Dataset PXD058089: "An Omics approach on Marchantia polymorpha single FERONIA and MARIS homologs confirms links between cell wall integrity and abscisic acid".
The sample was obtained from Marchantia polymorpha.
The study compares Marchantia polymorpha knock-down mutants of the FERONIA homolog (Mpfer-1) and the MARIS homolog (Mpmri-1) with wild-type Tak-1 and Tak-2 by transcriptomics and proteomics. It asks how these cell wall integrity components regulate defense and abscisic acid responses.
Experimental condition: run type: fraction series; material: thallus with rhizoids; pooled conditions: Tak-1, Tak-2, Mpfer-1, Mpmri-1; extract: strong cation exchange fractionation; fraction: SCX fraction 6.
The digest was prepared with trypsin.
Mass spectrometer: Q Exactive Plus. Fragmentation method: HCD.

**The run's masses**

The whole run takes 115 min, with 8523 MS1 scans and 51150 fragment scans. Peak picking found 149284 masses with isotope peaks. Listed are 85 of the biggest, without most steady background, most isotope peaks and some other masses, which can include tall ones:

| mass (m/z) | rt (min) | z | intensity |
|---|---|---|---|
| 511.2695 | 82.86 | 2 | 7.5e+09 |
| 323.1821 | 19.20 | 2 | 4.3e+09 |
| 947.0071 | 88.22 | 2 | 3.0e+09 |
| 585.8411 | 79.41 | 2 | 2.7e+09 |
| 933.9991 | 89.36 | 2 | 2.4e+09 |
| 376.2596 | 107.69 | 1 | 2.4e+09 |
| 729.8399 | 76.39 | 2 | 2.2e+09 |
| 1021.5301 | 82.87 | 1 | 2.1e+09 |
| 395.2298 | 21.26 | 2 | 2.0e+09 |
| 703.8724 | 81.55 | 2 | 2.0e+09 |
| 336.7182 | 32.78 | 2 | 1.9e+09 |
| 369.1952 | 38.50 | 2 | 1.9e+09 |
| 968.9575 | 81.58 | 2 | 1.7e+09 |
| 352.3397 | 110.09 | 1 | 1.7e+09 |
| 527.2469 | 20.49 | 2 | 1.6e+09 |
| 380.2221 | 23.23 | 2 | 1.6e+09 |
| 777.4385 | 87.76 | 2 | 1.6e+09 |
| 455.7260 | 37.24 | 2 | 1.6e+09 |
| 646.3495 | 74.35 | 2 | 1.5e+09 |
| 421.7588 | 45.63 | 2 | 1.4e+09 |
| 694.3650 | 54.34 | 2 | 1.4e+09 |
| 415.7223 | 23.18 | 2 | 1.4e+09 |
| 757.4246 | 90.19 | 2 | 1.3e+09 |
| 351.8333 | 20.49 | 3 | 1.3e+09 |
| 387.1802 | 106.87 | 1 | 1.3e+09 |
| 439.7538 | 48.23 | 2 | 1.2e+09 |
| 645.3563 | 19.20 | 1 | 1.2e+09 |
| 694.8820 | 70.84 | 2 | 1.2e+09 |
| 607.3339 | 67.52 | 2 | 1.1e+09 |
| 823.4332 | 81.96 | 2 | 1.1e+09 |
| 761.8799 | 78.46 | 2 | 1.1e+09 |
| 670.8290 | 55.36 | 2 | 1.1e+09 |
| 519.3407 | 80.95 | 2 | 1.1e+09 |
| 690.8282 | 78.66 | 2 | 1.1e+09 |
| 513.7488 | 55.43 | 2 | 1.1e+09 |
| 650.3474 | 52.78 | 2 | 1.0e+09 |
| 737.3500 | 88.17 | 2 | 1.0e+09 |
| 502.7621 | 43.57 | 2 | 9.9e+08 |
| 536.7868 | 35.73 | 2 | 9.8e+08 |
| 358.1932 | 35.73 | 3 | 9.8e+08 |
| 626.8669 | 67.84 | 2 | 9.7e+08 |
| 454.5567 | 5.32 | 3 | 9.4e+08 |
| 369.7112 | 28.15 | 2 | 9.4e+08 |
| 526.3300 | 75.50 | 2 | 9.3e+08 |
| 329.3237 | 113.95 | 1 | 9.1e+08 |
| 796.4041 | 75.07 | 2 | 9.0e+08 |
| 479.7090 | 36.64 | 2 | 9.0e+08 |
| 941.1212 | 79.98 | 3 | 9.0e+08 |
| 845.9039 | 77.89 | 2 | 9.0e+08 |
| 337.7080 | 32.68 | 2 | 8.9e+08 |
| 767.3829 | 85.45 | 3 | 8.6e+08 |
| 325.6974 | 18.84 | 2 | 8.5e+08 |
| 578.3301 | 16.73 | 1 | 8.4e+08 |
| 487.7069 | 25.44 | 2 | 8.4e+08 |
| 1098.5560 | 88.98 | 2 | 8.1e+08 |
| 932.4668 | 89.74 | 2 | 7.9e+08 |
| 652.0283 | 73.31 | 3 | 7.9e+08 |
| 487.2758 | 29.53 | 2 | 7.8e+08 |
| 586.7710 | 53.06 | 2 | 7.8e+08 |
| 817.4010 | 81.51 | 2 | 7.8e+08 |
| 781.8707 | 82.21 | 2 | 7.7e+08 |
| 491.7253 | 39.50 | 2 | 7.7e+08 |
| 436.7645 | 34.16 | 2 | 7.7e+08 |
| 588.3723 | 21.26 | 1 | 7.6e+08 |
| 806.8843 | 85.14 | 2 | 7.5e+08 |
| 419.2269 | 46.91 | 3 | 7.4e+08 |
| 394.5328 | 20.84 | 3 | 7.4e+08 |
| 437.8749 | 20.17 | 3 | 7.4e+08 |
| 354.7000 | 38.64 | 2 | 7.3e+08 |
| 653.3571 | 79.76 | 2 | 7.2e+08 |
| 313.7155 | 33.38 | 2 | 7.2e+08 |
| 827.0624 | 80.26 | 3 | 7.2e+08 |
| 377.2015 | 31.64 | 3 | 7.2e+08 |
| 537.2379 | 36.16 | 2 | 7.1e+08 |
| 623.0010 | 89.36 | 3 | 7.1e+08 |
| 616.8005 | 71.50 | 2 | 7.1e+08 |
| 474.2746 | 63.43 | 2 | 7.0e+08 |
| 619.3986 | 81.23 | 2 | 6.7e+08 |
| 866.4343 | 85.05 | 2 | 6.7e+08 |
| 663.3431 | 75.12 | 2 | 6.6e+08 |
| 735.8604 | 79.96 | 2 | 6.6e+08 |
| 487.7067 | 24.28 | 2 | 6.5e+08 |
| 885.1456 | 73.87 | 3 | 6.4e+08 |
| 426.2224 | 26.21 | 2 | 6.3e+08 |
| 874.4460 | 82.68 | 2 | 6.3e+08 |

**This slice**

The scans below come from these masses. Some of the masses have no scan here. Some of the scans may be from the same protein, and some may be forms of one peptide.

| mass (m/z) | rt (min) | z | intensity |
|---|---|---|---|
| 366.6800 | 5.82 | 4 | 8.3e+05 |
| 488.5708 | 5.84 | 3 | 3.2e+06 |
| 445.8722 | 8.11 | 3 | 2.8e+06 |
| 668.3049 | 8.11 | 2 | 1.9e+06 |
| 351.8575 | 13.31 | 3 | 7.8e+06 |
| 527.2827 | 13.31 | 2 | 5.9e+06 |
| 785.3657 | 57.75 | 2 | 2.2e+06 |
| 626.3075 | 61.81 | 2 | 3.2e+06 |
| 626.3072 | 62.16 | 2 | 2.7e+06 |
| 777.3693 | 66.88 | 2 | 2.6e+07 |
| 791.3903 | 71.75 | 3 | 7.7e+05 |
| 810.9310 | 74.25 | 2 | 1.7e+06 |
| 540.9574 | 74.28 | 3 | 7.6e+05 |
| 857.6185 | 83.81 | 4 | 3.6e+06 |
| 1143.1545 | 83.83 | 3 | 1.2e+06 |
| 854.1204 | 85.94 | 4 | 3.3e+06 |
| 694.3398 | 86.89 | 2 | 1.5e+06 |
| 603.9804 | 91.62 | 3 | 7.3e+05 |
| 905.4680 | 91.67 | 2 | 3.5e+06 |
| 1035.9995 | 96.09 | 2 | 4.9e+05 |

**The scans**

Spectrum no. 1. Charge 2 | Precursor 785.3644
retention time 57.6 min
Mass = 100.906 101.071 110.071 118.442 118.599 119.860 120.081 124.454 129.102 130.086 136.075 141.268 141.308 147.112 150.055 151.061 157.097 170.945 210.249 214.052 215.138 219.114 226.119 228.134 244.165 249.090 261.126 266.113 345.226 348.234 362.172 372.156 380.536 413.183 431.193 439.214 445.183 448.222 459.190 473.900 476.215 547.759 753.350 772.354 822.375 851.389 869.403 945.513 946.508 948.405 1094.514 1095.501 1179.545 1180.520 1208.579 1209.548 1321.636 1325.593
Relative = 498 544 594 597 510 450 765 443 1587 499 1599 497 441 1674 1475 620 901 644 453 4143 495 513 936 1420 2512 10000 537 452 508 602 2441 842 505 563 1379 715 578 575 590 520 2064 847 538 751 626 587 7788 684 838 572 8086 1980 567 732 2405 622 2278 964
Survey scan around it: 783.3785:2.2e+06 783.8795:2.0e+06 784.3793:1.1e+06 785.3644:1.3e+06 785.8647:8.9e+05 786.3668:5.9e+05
Annotation: 249.09: b2, 1094.51: y9, 869.40: y7, 362.17: b3, 1321.64: y11, 476.22: b4, 147.11: y1, 136.08: imm Y, 129.10: y1-H2O, 228.13: internal IN, 431.19: internal PGFE, 226.12: internal PQ, 547.76: y9²⁺, 120.08: imm F, 772.35: y6, 439.21: y3, 459.19: b4-NH3, 851.39: y7-H2O, 448.22: a4, 101.07: imm Q, 261.13: internal M(ox)I, 130.09: y1-NH3
Peptide call: TM(ox)INPQPGFEYEK (firm, 99%)

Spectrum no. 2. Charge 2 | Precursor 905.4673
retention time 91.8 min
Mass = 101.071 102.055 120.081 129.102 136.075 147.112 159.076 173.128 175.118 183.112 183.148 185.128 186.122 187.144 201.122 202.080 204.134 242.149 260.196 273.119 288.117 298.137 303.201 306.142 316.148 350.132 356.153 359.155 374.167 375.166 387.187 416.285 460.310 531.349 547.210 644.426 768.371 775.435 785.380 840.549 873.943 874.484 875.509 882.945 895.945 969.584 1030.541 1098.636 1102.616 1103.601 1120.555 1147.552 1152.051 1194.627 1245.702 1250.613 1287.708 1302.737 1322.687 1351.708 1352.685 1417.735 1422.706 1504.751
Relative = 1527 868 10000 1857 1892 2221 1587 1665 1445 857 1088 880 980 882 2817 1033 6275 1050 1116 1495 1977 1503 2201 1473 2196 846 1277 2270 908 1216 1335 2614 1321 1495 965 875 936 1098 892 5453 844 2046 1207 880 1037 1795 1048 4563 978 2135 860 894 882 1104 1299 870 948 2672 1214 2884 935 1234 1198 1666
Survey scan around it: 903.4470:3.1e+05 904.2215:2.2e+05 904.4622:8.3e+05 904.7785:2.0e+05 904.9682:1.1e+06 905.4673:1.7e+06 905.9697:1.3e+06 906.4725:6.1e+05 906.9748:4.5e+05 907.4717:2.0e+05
Annotation: 120.08: imm F, 840.55: y8, 1098.64: y10, 1302.74: y12, 147.11: y1, 129.10: y1-H2O, 969.58: y9, 159.08: b2, 531.35: y5, 306.14: b3, 460.31: y4, 1245.70: y11, 1417.74: y13, 375.17: b4-H2O, 260.20: y2, 547.21: b6-H2O, 644.43: y6, 102.06: imm E, 350.13: internal FSD
Peptide call: SAFSDGFEEPVIATVLK (firm, 99%)

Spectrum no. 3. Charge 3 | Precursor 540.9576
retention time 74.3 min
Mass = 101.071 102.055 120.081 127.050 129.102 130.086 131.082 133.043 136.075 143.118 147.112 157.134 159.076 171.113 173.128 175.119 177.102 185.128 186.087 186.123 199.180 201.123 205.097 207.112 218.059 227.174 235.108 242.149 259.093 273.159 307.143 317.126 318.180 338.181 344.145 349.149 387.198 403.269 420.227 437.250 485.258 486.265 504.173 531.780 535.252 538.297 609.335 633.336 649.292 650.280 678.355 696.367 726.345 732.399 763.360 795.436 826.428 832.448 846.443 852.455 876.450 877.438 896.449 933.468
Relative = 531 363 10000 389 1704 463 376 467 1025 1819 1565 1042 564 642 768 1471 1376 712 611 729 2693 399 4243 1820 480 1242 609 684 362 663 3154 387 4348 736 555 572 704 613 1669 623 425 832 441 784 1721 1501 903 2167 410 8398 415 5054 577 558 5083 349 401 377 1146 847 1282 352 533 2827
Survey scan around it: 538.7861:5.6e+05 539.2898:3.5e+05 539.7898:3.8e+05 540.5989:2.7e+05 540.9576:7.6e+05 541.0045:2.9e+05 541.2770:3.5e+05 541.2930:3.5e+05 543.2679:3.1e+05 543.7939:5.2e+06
Annotation: 696.37: y6, 199.18: a2, 420.23: y3-NH3, 538.30: y4, 175.12: y1, 227.17: b2, 136.08: imm Y, 609.34: y5, 852.46: y8, 338.18: y2, 437.25: y3, 101.07: imm Q, 485.26: b4, 678.36: y6-H2O, 826.43: b8, 102.06: imm E, 795.44: y7
Peptide call: ILEEVGQGVSATVYR (firm, 99%)

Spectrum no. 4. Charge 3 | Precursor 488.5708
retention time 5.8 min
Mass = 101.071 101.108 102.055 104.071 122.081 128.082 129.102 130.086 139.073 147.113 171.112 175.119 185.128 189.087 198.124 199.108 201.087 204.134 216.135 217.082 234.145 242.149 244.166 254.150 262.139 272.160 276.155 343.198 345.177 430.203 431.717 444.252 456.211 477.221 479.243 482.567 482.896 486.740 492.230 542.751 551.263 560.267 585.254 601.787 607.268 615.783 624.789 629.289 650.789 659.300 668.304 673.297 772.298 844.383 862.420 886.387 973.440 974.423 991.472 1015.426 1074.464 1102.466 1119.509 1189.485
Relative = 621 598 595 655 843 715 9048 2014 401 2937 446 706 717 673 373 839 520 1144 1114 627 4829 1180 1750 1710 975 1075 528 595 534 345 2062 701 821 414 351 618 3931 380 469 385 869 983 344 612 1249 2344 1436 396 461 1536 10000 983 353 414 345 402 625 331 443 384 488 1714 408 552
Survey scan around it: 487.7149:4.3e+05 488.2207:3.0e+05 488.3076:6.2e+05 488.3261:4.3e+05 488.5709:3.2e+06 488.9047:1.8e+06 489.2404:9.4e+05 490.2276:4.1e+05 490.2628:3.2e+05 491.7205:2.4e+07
Annotation: 668.30: y11²⁺, 129.10: y1-H2O, 234.15: y2, 482.90: prec-NH3³⁺, 147.11: y1, 615.78: b10²⁺, 431.72: y7²⁺, 130.09: y1-NH3, 659.30: b11²⁺, 624.79: y10²⁺, 216.14: b2, 560.27: y9²⁺, 551.26: b9²⁺, 199.11: b2-NH3, 456.21: b4-NH3, 189.09: internal SE-CO, 217.08: internal SE, 101.07: imm Q, 482.57: prec-H2O³⁺, 101.11: a1, 102.06: imm E, 345.18: b3, 492.23: y4, 650.79: b11-NH3²⁺, 991.47: y8, 542.75: b9-NH3²⁺, 486.74: b8²⁺, 198.12: b2-H2O, 862.42: y7, 585.25: b5-NH3
Peptide call: KSEQEVRDEESK (firm, 99%)

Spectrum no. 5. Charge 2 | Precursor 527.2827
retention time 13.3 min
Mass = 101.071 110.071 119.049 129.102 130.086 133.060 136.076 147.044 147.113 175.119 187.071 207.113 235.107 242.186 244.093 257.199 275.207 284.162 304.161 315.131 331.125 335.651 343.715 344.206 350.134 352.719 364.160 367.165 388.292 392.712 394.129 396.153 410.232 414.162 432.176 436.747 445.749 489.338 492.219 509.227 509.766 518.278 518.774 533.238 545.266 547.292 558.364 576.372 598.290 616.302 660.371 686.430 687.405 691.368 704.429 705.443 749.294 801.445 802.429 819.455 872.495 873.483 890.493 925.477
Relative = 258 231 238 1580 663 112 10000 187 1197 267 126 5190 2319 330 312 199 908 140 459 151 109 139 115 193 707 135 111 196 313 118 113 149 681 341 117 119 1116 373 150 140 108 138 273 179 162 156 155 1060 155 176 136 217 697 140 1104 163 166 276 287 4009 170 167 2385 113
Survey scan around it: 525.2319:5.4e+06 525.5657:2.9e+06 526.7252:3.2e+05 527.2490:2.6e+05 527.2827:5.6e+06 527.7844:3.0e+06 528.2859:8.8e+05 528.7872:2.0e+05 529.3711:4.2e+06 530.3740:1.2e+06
Annotation: 136.08: imm Y, 207.11: a2, 819.46: y7, 890.49: y8, 235.11: b2, 129.10: y1-H2O, 147.11: y1, 445.75: y8²⁺, 275.21: y2, 410.23: y7²⁺, 130.09: y1-NH3, 802.43: y7-NH3, 801.45: y7-H2O, 257.20: y2-H2O, 518.28: prec-H2O²⁺, 436.75: y8-H2O²⁺
Peptide call: YASKEEAKK (tentative, 55%)

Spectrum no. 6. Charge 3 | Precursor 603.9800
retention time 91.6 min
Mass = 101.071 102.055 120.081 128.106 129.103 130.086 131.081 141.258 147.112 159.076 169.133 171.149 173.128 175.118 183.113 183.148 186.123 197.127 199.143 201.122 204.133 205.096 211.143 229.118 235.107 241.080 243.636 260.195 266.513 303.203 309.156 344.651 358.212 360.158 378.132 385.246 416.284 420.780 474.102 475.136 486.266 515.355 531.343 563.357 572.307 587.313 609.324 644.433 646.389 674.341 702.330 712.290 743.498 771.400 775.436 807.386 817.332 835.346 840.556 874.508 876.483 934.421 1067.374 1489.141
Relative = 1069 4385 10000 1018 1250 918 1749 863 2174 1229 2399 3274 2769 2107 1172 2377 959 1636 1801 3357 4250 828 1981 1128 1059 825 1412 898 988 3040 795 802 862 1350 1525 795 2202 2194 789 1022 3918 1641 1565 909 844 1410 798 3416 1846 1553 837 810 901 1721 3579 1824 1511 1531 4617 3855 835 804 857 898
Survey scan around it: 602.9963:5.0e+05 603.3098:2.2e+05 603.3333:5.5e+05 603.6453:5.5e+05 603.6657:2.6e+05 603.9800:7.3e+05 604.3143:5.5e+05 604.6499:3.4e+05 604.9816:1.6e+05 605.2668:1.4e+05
Same neutral mass as scan 2, at another charge and at about the same time. The peaks in common include that scan's b2, y1, y2, y5, y6 and y8.
Annotation: 120.08: imm F, 840.56: y8, 102.06: imm E, 644.43: y6, 420.78: y8²⁺, 147.11: y1, 131.08: a2, 531.34: y5, 129.10: y1-H2O, 159.08: b2, 130.09: y1-NH3, 743.50: y7, 260.20: y2, 712.29: b7, 385.25: internal VIAT
Peptide call: SAFSDGFEEPVIATVLK (firm, 99%)

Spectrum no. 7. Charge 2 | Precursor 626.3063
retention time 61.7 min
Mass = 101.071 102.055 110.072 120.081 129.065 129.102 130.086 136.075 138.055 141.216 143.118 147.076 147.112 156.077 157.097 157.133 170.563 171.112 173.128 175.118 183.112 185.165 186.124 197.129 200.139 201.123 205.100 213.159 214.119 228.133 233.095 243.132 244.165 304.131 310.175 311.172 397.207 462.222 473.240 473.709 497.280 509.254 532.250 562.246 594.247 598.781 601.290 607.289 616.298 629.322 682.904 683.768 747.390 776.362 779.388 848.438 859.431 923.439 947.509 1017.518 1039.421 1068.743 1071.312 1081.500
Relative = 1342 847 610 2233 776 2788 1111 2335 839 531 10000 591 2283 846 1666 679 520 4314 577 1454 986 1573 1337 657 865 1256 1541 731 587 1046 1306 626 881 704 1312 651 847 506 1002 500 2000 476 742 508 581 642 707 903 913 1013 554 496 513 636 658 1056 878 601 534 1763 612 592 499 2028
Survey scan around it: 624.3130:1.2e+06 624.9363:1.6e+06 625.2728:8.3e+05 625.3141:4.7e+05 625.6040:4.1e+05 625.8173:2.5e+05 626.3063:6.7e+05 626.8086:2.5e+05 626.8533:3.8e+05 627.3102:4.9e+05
Annotation: 143.12: a2, 171.11: b2, 129.10: y1-H2O, 136.08: imm Y, 147.11: y1, 120.08: imm F, 1081.50: y9, 157.10: internal VG, 310.18: y2, 130.09: y1-NH3, 228.13: b3, 629.32: y5, 473.24: y3, 859.43: y7-CH4SO, 200.14: a3, 532.25: y9-H2O²⁺, 304.13: internal M(ox)GV, 311.17: b4-H2O, 776.36: y6, 923.44: y7, 462.22: y7²⁺
Peptide call: AVGTFM(ox)GVYYK (firm, 99%)

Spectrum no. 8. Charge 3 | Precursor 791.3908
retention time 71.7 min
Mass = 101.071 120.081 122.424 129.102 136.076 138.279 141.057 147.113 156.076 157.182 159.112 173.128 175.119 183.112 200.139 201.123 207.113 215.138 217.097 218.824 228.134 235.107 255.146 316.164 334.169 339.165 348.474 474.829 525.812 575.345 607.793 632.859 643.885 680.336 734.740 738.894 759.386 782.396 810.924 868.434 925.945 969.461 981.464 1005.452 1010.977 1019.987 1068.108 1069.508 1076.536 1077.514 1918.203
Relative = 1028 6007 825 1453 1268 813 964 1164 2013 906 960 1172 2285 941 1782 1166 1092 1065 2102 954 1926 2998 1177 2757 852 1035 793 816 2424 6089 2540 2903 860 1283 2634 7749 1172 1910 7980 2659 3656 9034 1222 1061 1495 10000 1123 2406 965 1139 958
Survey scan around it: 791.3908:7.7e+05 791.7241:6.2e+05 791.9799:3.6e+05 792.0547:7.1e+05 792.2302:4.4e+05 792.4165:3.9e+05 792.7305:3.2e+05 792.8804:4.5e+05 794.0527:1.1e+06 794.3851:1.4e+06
Annotation: 1019.99: y20²⁺, 969.46: y19²⁺, 810.92: y16²⁺, 738.89: y14²⁺, 575.35: y11²⁺, 120.08: imm F, 925.95: y18²⁺, 235.11: b2, 632.86: y12²⁺, 316.16: b3-H2O, 868.43: y17²⁺, 525.81: y10²⁺, 1069.51: y21²⁺, 175.12: y1, 217.10: b2-H2O, 1010.98: y20-H2O²⁺, 173.13: internal VT-CO, 201.12: internal VT, 207.11: a2, 101.07: imm Q, 183.11: internal VT-H2O
Peptide call: FSVTSDDGSPDDVPQAAAAPLRR (firm, 99%)

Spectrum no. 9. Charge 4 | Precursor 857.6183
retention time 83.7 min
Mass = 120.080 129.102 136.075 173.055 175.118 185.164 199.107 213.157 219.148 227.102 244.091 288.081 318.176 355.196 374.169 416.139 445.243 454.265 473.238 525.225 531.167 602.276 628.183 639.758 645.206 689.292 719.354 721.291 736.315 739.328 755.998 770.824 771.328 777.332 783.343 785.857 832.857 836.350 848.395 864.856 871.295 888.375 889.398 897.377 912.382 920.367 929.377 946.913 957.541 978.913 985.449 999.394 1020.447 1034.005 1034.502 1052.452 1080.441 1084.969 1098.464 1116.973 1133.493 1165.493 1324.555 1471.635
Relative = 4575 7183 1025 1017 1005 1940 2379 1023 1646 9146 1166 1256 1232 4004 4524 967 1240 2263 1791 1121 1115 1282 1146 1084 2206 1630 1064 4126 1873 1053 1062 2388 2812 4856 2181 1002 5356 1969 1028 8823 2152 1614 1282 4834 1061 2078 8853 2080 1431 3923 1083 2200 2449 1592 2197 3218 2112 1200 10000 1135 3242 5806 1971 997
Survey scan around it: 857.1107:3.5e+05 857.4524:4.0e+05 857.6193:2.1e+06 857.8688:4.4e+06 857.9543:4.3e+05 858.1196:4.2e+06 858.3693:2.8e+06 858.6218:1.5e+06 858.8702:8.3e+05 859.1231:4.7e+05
Annotation: 1098.46: b10, 227.10: internal PE, 929.38: y16²⁺, 864.86: y15²⁺, 1165.49: y20²⁺, 832.86: y15-CH4SO²⁺, 777.33: y20³⁺, 897.38: y16-CH4SO²⁺, 120.08: imm F, 374.17: internal PEF, 721.29: y12²⁺, 355.20: internal PEK, 978.91: y17²⁺, 1133.49: y20-CH4SO²⁺, 1052.45: y18²⁺, 771.33: y13²⁺ 13C, 1020.45: y18-CH4SO²⁺, 770.82: y13²⁺, 199.11: internal PE-CO, 454.27: internal PEKV, 645.21: b6, 999.39: b9, 783.34: y7, 871.30: b8, 1080.44: b10-H2O, 946.91: y17-CH4SO²⁺, 920.37: y16-H2O²⁺, 1324.56: b12, 836.35: y14²⁺, 736.32: b13²⁺, 473.24: internal VPEF, 689.29: y12-CH4SO²⁺, 602.28: internal PEFVE, 288.08: b3, 1084.97: y19-CH4SO²⁺, 244.09: internal DQ, 628.18: b6-NH3, 1116.97: y19²⁺, 525.23: y9²⁺, 531.17: b5, 639.76: y11²⁺, 985.45: y9-CH4SO, 912.38: y8, 848.40: y8-CH4SO, 136.08: imm Y, 173.06: b2, 175.12: y1, 785.86: b14²⁺, 1471.64: b13, 416.14: b4
Peptide call: DGDQDNPEKVPEFVEGMVYNDHEGVM(ox)M(ox)TGR (firm, 99%)

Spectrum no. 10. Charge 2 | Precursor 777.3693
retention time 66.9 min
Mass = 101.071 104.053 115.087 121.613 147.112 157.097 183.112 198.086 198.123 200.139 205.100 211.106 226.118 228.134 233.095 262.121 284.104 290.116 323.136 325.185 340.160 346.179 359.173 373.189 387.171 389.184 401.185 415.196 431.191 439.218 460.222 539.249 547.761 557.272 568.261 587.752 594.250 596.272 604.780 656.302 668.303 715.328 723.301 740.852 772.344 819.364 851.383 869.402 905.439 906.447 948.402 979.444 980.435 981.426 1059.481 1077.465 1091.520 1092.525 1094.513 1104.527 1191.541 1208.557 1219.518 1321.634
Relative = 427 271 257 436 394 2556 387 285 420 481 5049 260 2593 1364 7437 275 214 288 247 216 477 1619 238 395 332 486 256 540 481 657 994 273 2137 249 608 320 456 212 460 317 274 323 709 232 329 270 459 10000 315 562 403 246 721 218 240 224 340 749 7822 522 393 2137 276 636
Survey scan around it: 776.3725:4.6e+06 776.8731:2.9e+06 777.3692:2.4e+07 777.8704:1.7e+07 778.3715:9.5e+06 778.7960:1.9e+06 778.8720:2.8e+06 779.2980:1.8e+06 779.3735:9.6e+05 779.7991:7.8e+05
Against scan 1, the neutral mass is about 15.99 Da lighter. Recurring here: that scan's y1, y3, y6, y7, y9, y9²⁺ and y11. Shifted by that mass: that scan's b2 to 233.10, b3 to 346.18, b4 to 460.22.
Annotation: 869.40: y7, 1094.51: y9, 233.10: b2, 205.10: a2, 226.12: internal PQ, 547.76: y9²⁺, 1208.56: y10, 346.18: b3, 228.13: internal IN, 460.22: b4, 980.44: y8-NH3, 723.30: internal PGFEYE, 439.22: y3, 1321.63: y11, 568.26: y4, 200.14: internal IN-CO, 431.19: internal PGFE, 340.16: internal NPQ, 604.78: y10²⁺, 594.25: internal PGFEY, 101.07: imm Q, 198.12: internal PQ-CO, 147.11: y1, 772.34: y6, 715.33: y5, 656.30: internal PQPGFE, 668.30: b6-NH3, 539.25: y9-NH3²⁺, 104.05: imm M, 557.27: b5, 979.44: y8-H2O, 359.17: internal MIN, 325.19: internal INP, 596.27: y10-NH3²⁺
Peptide call: TMINPQPGFEYEK (firm, 99%)

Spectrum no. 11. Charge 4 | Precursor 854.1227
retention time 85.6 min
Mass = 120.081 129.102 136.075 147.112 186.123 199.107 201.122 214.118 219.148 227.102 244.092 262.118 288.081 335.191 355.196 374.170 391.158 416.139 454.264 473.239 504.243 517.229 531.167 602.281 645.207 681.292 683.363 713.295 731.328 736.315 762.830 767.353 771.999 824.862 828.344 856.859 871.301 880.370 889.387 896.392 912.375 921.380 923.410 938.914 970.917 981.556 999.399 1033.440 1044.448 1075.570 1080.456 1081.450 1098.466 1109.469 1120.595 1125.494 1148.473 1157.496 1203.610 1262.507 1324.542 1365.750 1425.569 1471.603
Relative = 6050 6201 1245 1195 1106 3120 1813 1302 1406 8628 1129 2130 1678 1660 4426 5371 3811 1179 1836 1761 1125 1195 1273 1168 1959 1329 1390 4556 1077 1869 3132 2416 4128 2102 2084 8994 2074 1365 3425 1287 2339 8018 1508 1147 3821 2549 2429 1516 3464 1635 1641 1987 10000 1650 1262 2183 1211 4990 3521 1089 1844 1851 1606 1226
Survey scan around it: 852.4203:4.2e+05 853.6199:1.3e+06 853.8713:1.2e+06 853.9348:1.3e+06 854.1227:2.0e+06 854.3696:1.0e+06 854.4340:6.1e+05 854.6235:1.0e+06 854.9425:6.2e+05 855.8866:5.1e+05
Annotation: 1098.47: b10, 856.86: y15²⁺, 227.10: internal PE, 921.38: y16²⁺, 120.08: imm F, 374.17: internal PEF, 1157.50: y20²⁺, 713.30: y12²⁺, 355.20: internal PEK, 772.00: y20³⁺, 970.92: y17²⁺, 1044.45: y18²⁺, 889.39: y16-CH4SO²⁺, 762.83: y13²⁺, 199.11: internal PE-CO, 999.40: b9, 767.35: y7, 912.38: y16-H2O²⁺, 1125.49: y20-CH4SO²⁺, 824.86: y29⁴⁺, 828.34: y14²⁺, 871.30: b8, 1081.45: b10-NH3, 645.21: b6, 736.32: b13²⁺, 454.26: internal PEKV, 473.24: internal VPEF, 288.08: b3, 1080.46: y28³⁺, 1425.57: y12, 1033.44: y9, 681.29: y12-CH4SO²⁺, 896.39: y8, 531.17: b5, 136.08: imm Y, 1148.47: y10, 517.23: y9²⁺, 416.14: b4, 602.28: internal PEFVE, 938.91: y17-CH4SO²⁺, 244.09: internal DQ, 1262.51: y11
Peptide call: DGDQDNPEKVPEFVEGMVYNDHEGVM(ox)MTGR selected as M+2 (tentative, 55%); else DGDQDNPEKVPEFVEGMVYNDHEGVMM(ox)TGR selected as M+2 (tentative, 45%)
The fragments leave the site open.

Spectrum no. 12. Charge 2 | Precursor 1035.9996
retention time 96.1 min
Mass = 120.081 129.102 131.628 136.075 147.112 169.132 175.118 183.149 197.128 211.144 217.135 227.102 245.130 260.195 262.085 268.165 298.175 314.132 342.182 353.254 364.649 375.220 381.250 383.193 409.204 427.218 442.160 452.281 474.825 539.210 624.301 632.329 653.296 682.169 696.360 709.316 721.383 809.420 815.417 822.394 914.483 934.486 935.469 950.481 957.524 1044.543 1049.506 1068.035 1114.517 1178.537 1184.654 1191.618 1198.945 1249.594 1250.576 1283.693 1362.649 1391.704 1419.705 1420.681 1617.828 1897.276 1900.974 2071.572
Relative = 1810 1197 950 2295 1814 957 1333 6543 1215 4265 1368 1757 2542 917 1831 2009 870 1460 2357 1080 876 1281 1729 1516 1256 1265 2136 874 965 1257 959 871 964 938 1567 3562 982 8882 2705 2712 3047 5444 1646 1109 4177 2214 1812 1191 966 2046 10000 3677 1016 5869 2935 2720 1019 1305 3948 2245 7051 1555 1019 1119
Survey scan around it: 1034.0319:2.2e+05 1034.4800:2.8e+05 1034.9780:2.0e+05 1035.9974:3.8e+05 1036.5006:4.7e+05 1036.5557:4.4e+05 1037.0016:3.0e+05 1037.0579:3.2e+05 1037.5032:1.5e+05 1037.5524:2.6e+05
Annotation: none made
Peptide call: unidentified

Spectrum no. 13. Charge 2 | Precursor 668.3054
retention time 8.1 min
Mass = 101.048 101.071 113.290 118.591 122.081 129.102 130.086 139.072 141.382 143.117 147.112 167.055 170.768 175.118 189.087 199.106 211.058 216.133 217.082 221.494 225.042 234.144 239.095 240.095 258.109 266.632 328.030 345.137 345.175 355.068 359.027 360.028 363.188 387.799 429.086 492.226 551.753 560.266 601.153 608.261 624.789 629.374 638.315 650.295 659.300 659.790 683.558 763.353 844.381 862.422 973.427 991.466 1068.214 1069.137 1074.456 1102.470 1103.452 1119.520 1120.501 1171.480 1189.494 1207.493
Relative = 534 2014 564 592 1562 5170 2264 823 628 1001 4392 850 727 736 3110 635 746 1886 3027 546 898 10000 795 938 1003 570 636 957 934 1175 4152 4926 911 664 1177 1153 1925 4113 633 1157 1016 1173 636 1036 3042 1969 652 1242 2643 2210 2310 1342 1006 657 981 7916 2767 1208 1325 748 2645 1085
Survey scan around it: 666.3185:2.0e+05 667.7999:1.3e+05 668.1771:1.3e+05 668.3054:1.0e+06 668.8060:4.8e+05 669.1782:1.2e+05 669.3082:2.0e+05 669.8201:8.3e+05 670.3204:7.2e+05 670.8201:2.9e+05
Against scan 4, the neutral mass is about 128.09 Da lighter. Shared peaks include that scan's y1, y2, y4, y7, y8, y9²⁺ and y10²⁺. Shifted by that mass: scan 4's b3 to 217.08 (b2 here).
Annotation: 234.14: y2, 1102.47: b9, 129.10: y1-H2O, 147.11: y1, 560.27: y9²⁺, 189.09: a2, 659.30: prec-H2O²⁺, 217.08: b2, 1189.49: b10, 844.38: b7, 973.43: b8, 130.09: y1-NH3, 862.42: y7, 101.07: imm Q, 659.79: prec-NH3²⁺, 551.75: y9-NH3²⁺, 216.13: y2-H2O, 991.47: y8, 763.35: y6, 1119.52: y9, 492.23: y4, 624.79: y10²⁺, 258.11: internal EQ, 345.14: b3, 240.10: internal EQ-H2O, 345.18: y3-H2O, 363.19: y3, 1171.48: b10-H2O
Peptide call: SEQEVRDEESK (firm, 99%)

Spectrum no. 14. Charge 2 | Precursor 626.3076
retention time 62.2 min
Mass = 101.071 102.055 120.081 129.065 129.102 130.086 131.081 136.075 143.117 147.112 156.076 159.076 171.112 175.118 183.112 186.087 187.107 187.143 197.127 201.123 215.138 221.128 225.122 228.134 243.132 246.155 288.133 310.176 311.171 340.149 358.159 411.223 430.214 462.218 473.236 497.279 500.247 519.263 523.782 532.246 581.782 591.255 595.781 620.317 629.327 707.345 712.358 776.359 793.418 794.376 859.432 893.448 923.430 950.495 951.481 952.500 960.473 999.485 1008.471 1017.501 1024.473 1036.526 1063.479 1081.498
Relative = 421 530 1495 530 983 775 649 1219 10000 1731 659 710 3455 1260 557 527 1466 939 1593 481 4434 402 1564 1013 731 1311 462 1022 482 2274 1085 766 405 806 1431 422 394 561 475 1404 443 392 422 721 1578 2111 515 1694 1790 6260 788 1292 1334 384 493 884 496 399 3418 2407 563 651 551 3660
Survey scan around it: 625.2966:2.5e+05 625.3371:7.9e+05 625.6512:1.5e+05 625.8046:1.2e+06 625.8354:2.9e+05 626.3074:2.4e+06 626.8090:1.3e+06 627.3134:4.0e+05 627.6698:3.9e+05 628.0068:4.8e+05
The same precursor as scan 7. The peaks in common include that scan's y1, y2, y3, y5, y6, y7, y7²⁺ and y9.
Annotation: 143.12: a2, 1081.50: y9, 171.11: b2, 1017.50: y9-CH4SO, 147.11: y1, 776.36: y6, 629.33: y5, 120.08: imm F, 473.24: y3, 532.25: y9-H2O²⁺, 923.43: y7, 136.08: imm Y, 310.18: y2, 228.13: b3, 129.10: y1-H2O, 462.22: y7²⁺, 859.43: y7-CH4SO, 130.09: y1-NH3, 159.08: internal GT, 131.08: internal GT-CO, 1024.47: y8, 1063.48: y9-H2O, 960.47: y8-CH4SO, 311.17: b4-H2O, 581.78: y10-H2O²⁺
Peptide call: AVGTFM(ox)GVYYK (firm, 99%)

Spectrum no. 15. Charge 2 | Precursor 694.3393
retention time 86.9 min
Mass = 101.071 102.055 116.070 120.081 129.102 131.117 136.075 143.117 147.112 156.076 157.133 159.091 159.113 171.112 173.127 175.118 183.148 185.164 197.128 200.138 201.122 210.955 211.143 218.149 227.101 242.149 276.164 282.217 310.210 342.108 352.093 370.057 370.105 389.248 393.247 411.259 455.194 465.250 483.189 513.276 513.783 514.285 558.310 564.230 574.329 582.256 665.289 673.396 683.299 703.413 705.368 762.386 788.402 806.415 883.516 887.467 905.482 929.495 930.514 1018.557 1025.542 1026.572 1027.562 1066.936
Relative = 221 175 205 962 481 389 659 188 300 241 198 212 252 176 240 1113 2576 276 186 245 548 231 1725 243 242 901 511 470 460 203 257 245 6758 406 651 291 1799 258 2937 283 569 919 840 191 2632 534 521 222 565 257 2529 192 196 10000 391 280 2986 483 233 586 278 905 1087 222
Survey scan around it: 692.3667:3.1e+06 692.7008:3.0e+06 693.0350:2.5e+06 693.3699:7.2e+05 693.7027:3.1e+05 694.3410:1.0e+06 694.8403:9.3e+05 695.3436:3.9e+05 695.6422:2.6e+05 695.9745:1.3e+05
Annotation: 806.42: y7, 370.11: b3, 905.48: y8, 483.19: b4, 574.33: y5, 183.15: internal PL-CO, 705.37: y6, 455.19: a4, 211.14: internal PL, 175.12: y1, 242.15: internal QI, 558.31: y10²⁺, 1018.56: y9, 683.30: b6, 201.12: internal VT, 582.26: b5, 665.29: b6-H2O, 276.16: y2, 310.21: internal PLV, 389.25: y3, 411.26: internal PLVT, 887.47: y8-H2O, 352.09: b3-H2O, 227.10: internal EP, 173.13: internal VT-CO, 101.07: imm Q, 342.11: a3, 788.40: y7-H2O, 102.06: imm E
Peptide call: C(pyrocam)EPLVTMGQITR (fair, 75%)

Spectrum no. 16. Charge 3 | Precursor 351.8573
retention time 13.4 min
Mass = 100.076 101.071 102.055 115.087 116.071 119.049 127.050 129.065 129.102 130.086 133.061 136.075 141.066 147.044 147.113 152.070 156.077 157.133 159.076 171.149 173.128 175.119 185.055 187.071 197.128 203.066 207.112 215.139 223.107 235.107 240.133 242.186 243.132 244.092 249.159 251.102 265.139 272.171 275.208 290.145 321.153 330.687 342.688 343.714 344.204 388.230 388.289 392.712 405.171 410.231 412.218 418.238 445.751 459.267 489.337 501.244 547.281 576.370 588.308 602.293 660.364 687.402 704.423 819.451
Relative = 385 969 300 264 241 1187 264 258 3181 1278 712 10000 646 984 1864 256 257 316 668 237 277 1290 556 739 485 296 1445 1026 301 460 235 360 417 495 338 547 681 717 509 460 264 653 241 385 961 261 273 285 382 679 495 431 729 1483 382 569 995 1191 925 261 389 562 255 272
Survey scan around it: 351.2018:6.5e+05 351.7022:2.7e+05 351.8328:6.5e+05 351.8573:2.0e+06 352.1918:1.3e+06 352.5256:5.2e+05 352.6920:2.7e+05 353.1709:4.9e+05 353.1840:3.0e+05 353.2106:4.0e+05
Annotation: 136.08: imm Y, 129.10: y1-H2O, 147.11: y1, 207.11: a2, 130.09: y1-NH3, 445.75: y8²⁺, 410.23: y7²⁺, 275.21: y2, 290.15: b5²⁺, 235.11: b2, 102.06: imm E, 819.45: y7
Peptide call: YASKEEAKK (fair, 65%)

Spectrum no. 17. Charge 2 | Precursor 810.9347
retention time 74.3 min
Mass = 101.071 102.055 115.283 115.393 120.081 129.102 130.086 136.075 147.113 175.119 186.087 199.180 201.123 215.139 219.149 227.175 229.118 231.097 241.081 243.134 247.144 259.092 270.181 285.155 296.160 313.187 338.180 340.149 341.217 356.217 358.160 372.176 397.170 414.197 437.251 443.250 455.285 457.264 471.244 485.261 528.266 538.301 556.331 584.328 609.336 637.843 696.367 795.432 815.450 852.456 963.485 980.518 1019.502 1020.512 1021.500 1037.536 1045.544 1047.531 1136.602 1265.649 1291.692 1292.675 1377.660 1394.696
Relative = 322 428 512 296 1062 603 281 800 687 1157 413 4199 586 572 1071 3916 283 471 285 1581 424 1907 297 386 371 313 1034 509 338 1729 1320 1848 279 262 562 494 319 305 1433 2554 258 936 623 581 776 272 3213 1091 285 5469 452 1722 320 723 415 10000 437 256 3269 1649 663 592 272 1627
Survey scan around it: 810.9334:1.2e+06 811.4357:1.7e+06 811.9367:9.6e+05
The same neutral mass as scan 3, in a different charge state and at about the same time. Shared peaks include that scan's y1, y2, y3, y4, y5, y6, y7 and y8.
Annotation: 1037.54: y10, 852.46: y8, 199.18: a2, 227.18: b2, 1136.60: y11, 696.37: y6, 485.26: b4, 259.09: internal EE, 372.18: internal LEE, 356.22: b3, 980.52: y9, 1265.65: y12, 1394.70: y13, 243.13: internal LE, 471.24: internal LEEV, 358.16: internal EEV, 175.12: y1, 795.43: y7, 338.18: y2, 538.30: y4, 136.08: imm Y, 609.34: y5, 1020.51: y10-NH3, 556.33: a5, 201.12: internal TV, 584.33: b5, 215.14: internal LE-CO, 437.25: y3, 340.15: internal EEV-H2O, 231.10: internal EE-CO, 963.49: y9-NH3, 102.06: imm E, 186.09: internal GQ, 285.16: internal VGQ, 101.07: imm Q, 457.26: a4, 241.08: internal EE-H2O, 229.12: internal EV, 1377.66: y13-NH3, 414.20: internal EVGQ
Peptide call: ILEEVGQGVSATVYR (firm, 99%)

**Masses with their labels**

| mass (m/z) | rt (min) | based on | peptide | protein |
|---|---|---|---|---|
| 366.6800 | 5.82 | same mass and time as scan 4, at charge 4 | KSEQEVRDEESK | Delta(24)-sterol reductase (A0A176VRE0) |
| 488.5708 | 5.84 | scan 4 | KSEQEVRDEESK | Delta(24)-sterol reductase (A0A176VRE0) |
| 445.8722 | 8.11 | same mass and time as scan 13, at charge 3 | SEQEVRDEESK | Delta(24)-sterol reductase (A0A176VRE0) |
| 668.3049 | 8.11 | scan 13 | SEQEVRDEESK | Delta(24)-sterol reductase (A0A176VRE0) |
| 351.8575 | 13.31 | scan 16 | YASKEEAKK (uncertain) | Delta(24)-sterol reductase (A0A176VRE0), if the peptide is right |
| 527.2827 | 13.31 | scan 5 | YASKEEAKK (uncertain) | Delta(24)-sterol reductase (A0A176VRE0), if the peptide is right |
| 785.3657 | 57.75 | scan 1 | TM(ox)INPQPGFEYEK | Delta(24)-sterol reductase (A0A176VRE0) |
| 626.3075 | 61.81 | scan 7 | AVGTFM(ox)GVYYK | Delta(24)-sterol reductase (A0A176VRE0) |
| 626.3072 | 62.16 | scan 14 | AVGTFM(ox)GVYYK | Delta(24)-sterol reductase (A0A176VRE0) |
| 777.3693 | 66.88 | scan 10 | TMINPQPGFEYEK | Delta(24)-sterol reductase (A0A176VRE0) |
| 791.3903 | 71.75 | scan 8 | FSVTSDDGSPDDVPQAAAAPLRR | Protein kinase domain-containing protein (A0A176W0X2) |
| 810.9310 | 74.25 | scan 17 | ILEEVGQGVSATVYR | Protein kinase domain-containing protein (A0A176W0X2) |
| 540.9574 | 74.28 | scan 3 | ILEEVGQGVSATVYR | Protein kinase domain-containing protein (A0A176W0X2) |
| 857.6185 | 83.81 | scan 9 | DGDQDNPEKVPEFVEGMVYNDHEGVM(ox)M(ox)TGR | Delta(24)-sterol reductase (A0A176VRE0) |
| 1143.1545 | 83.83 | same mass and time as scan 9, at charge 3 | DGDQDNPEKVPEFVEGMVYNDHEGVM(ox)M(ox)TGR | Delta(24)-sterol reductase (A0A176VRE0) |
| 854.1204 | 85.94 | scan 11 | DGDQDNPEKVPEFVEGMVYNDHEGVM(ox)MTGR selected as M+2 (site uncertain) | Delta(24)-sterol reductase (A0A176VRE0) |
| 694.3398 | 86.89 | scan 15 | C(pyrocam)EPLVTMGQITR (uncertain) | Delta(24)-sterol reductase (A0A176VRE0), if the peptide is right |
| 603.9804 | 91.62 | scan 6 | SAFSDGFEEPVIATVLK | Protein kinase domain-containing protein (A0A176W0X2) |
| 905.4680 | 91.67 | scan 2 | SAFSDGFEEPVIATVLK | Protein kinase domain-containing protein (A0A176W0X2) |
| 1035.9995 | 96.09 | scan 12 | not assigned | - |

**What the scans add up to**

- Scans 1, 4, 7, 9, 10, 11, 13 and 14: 5 peptides of Delta(24)-sterol reductase (AXG93_3544s1030, A0A176VRE0). These scans cover residues 261-290, 434-446, 526-536 and 542-553 of its 568 residues. Scans 5, 15 and 16 may belong here too.
- Scans 2, 3, 6, 8 and 17: 3 peptides of Protein kinase domain-containing protein (AXG93_3310s1170, A0A176W0X2). These scans cover residues 27-41, 114-130 and 594-616 of its 795 residues.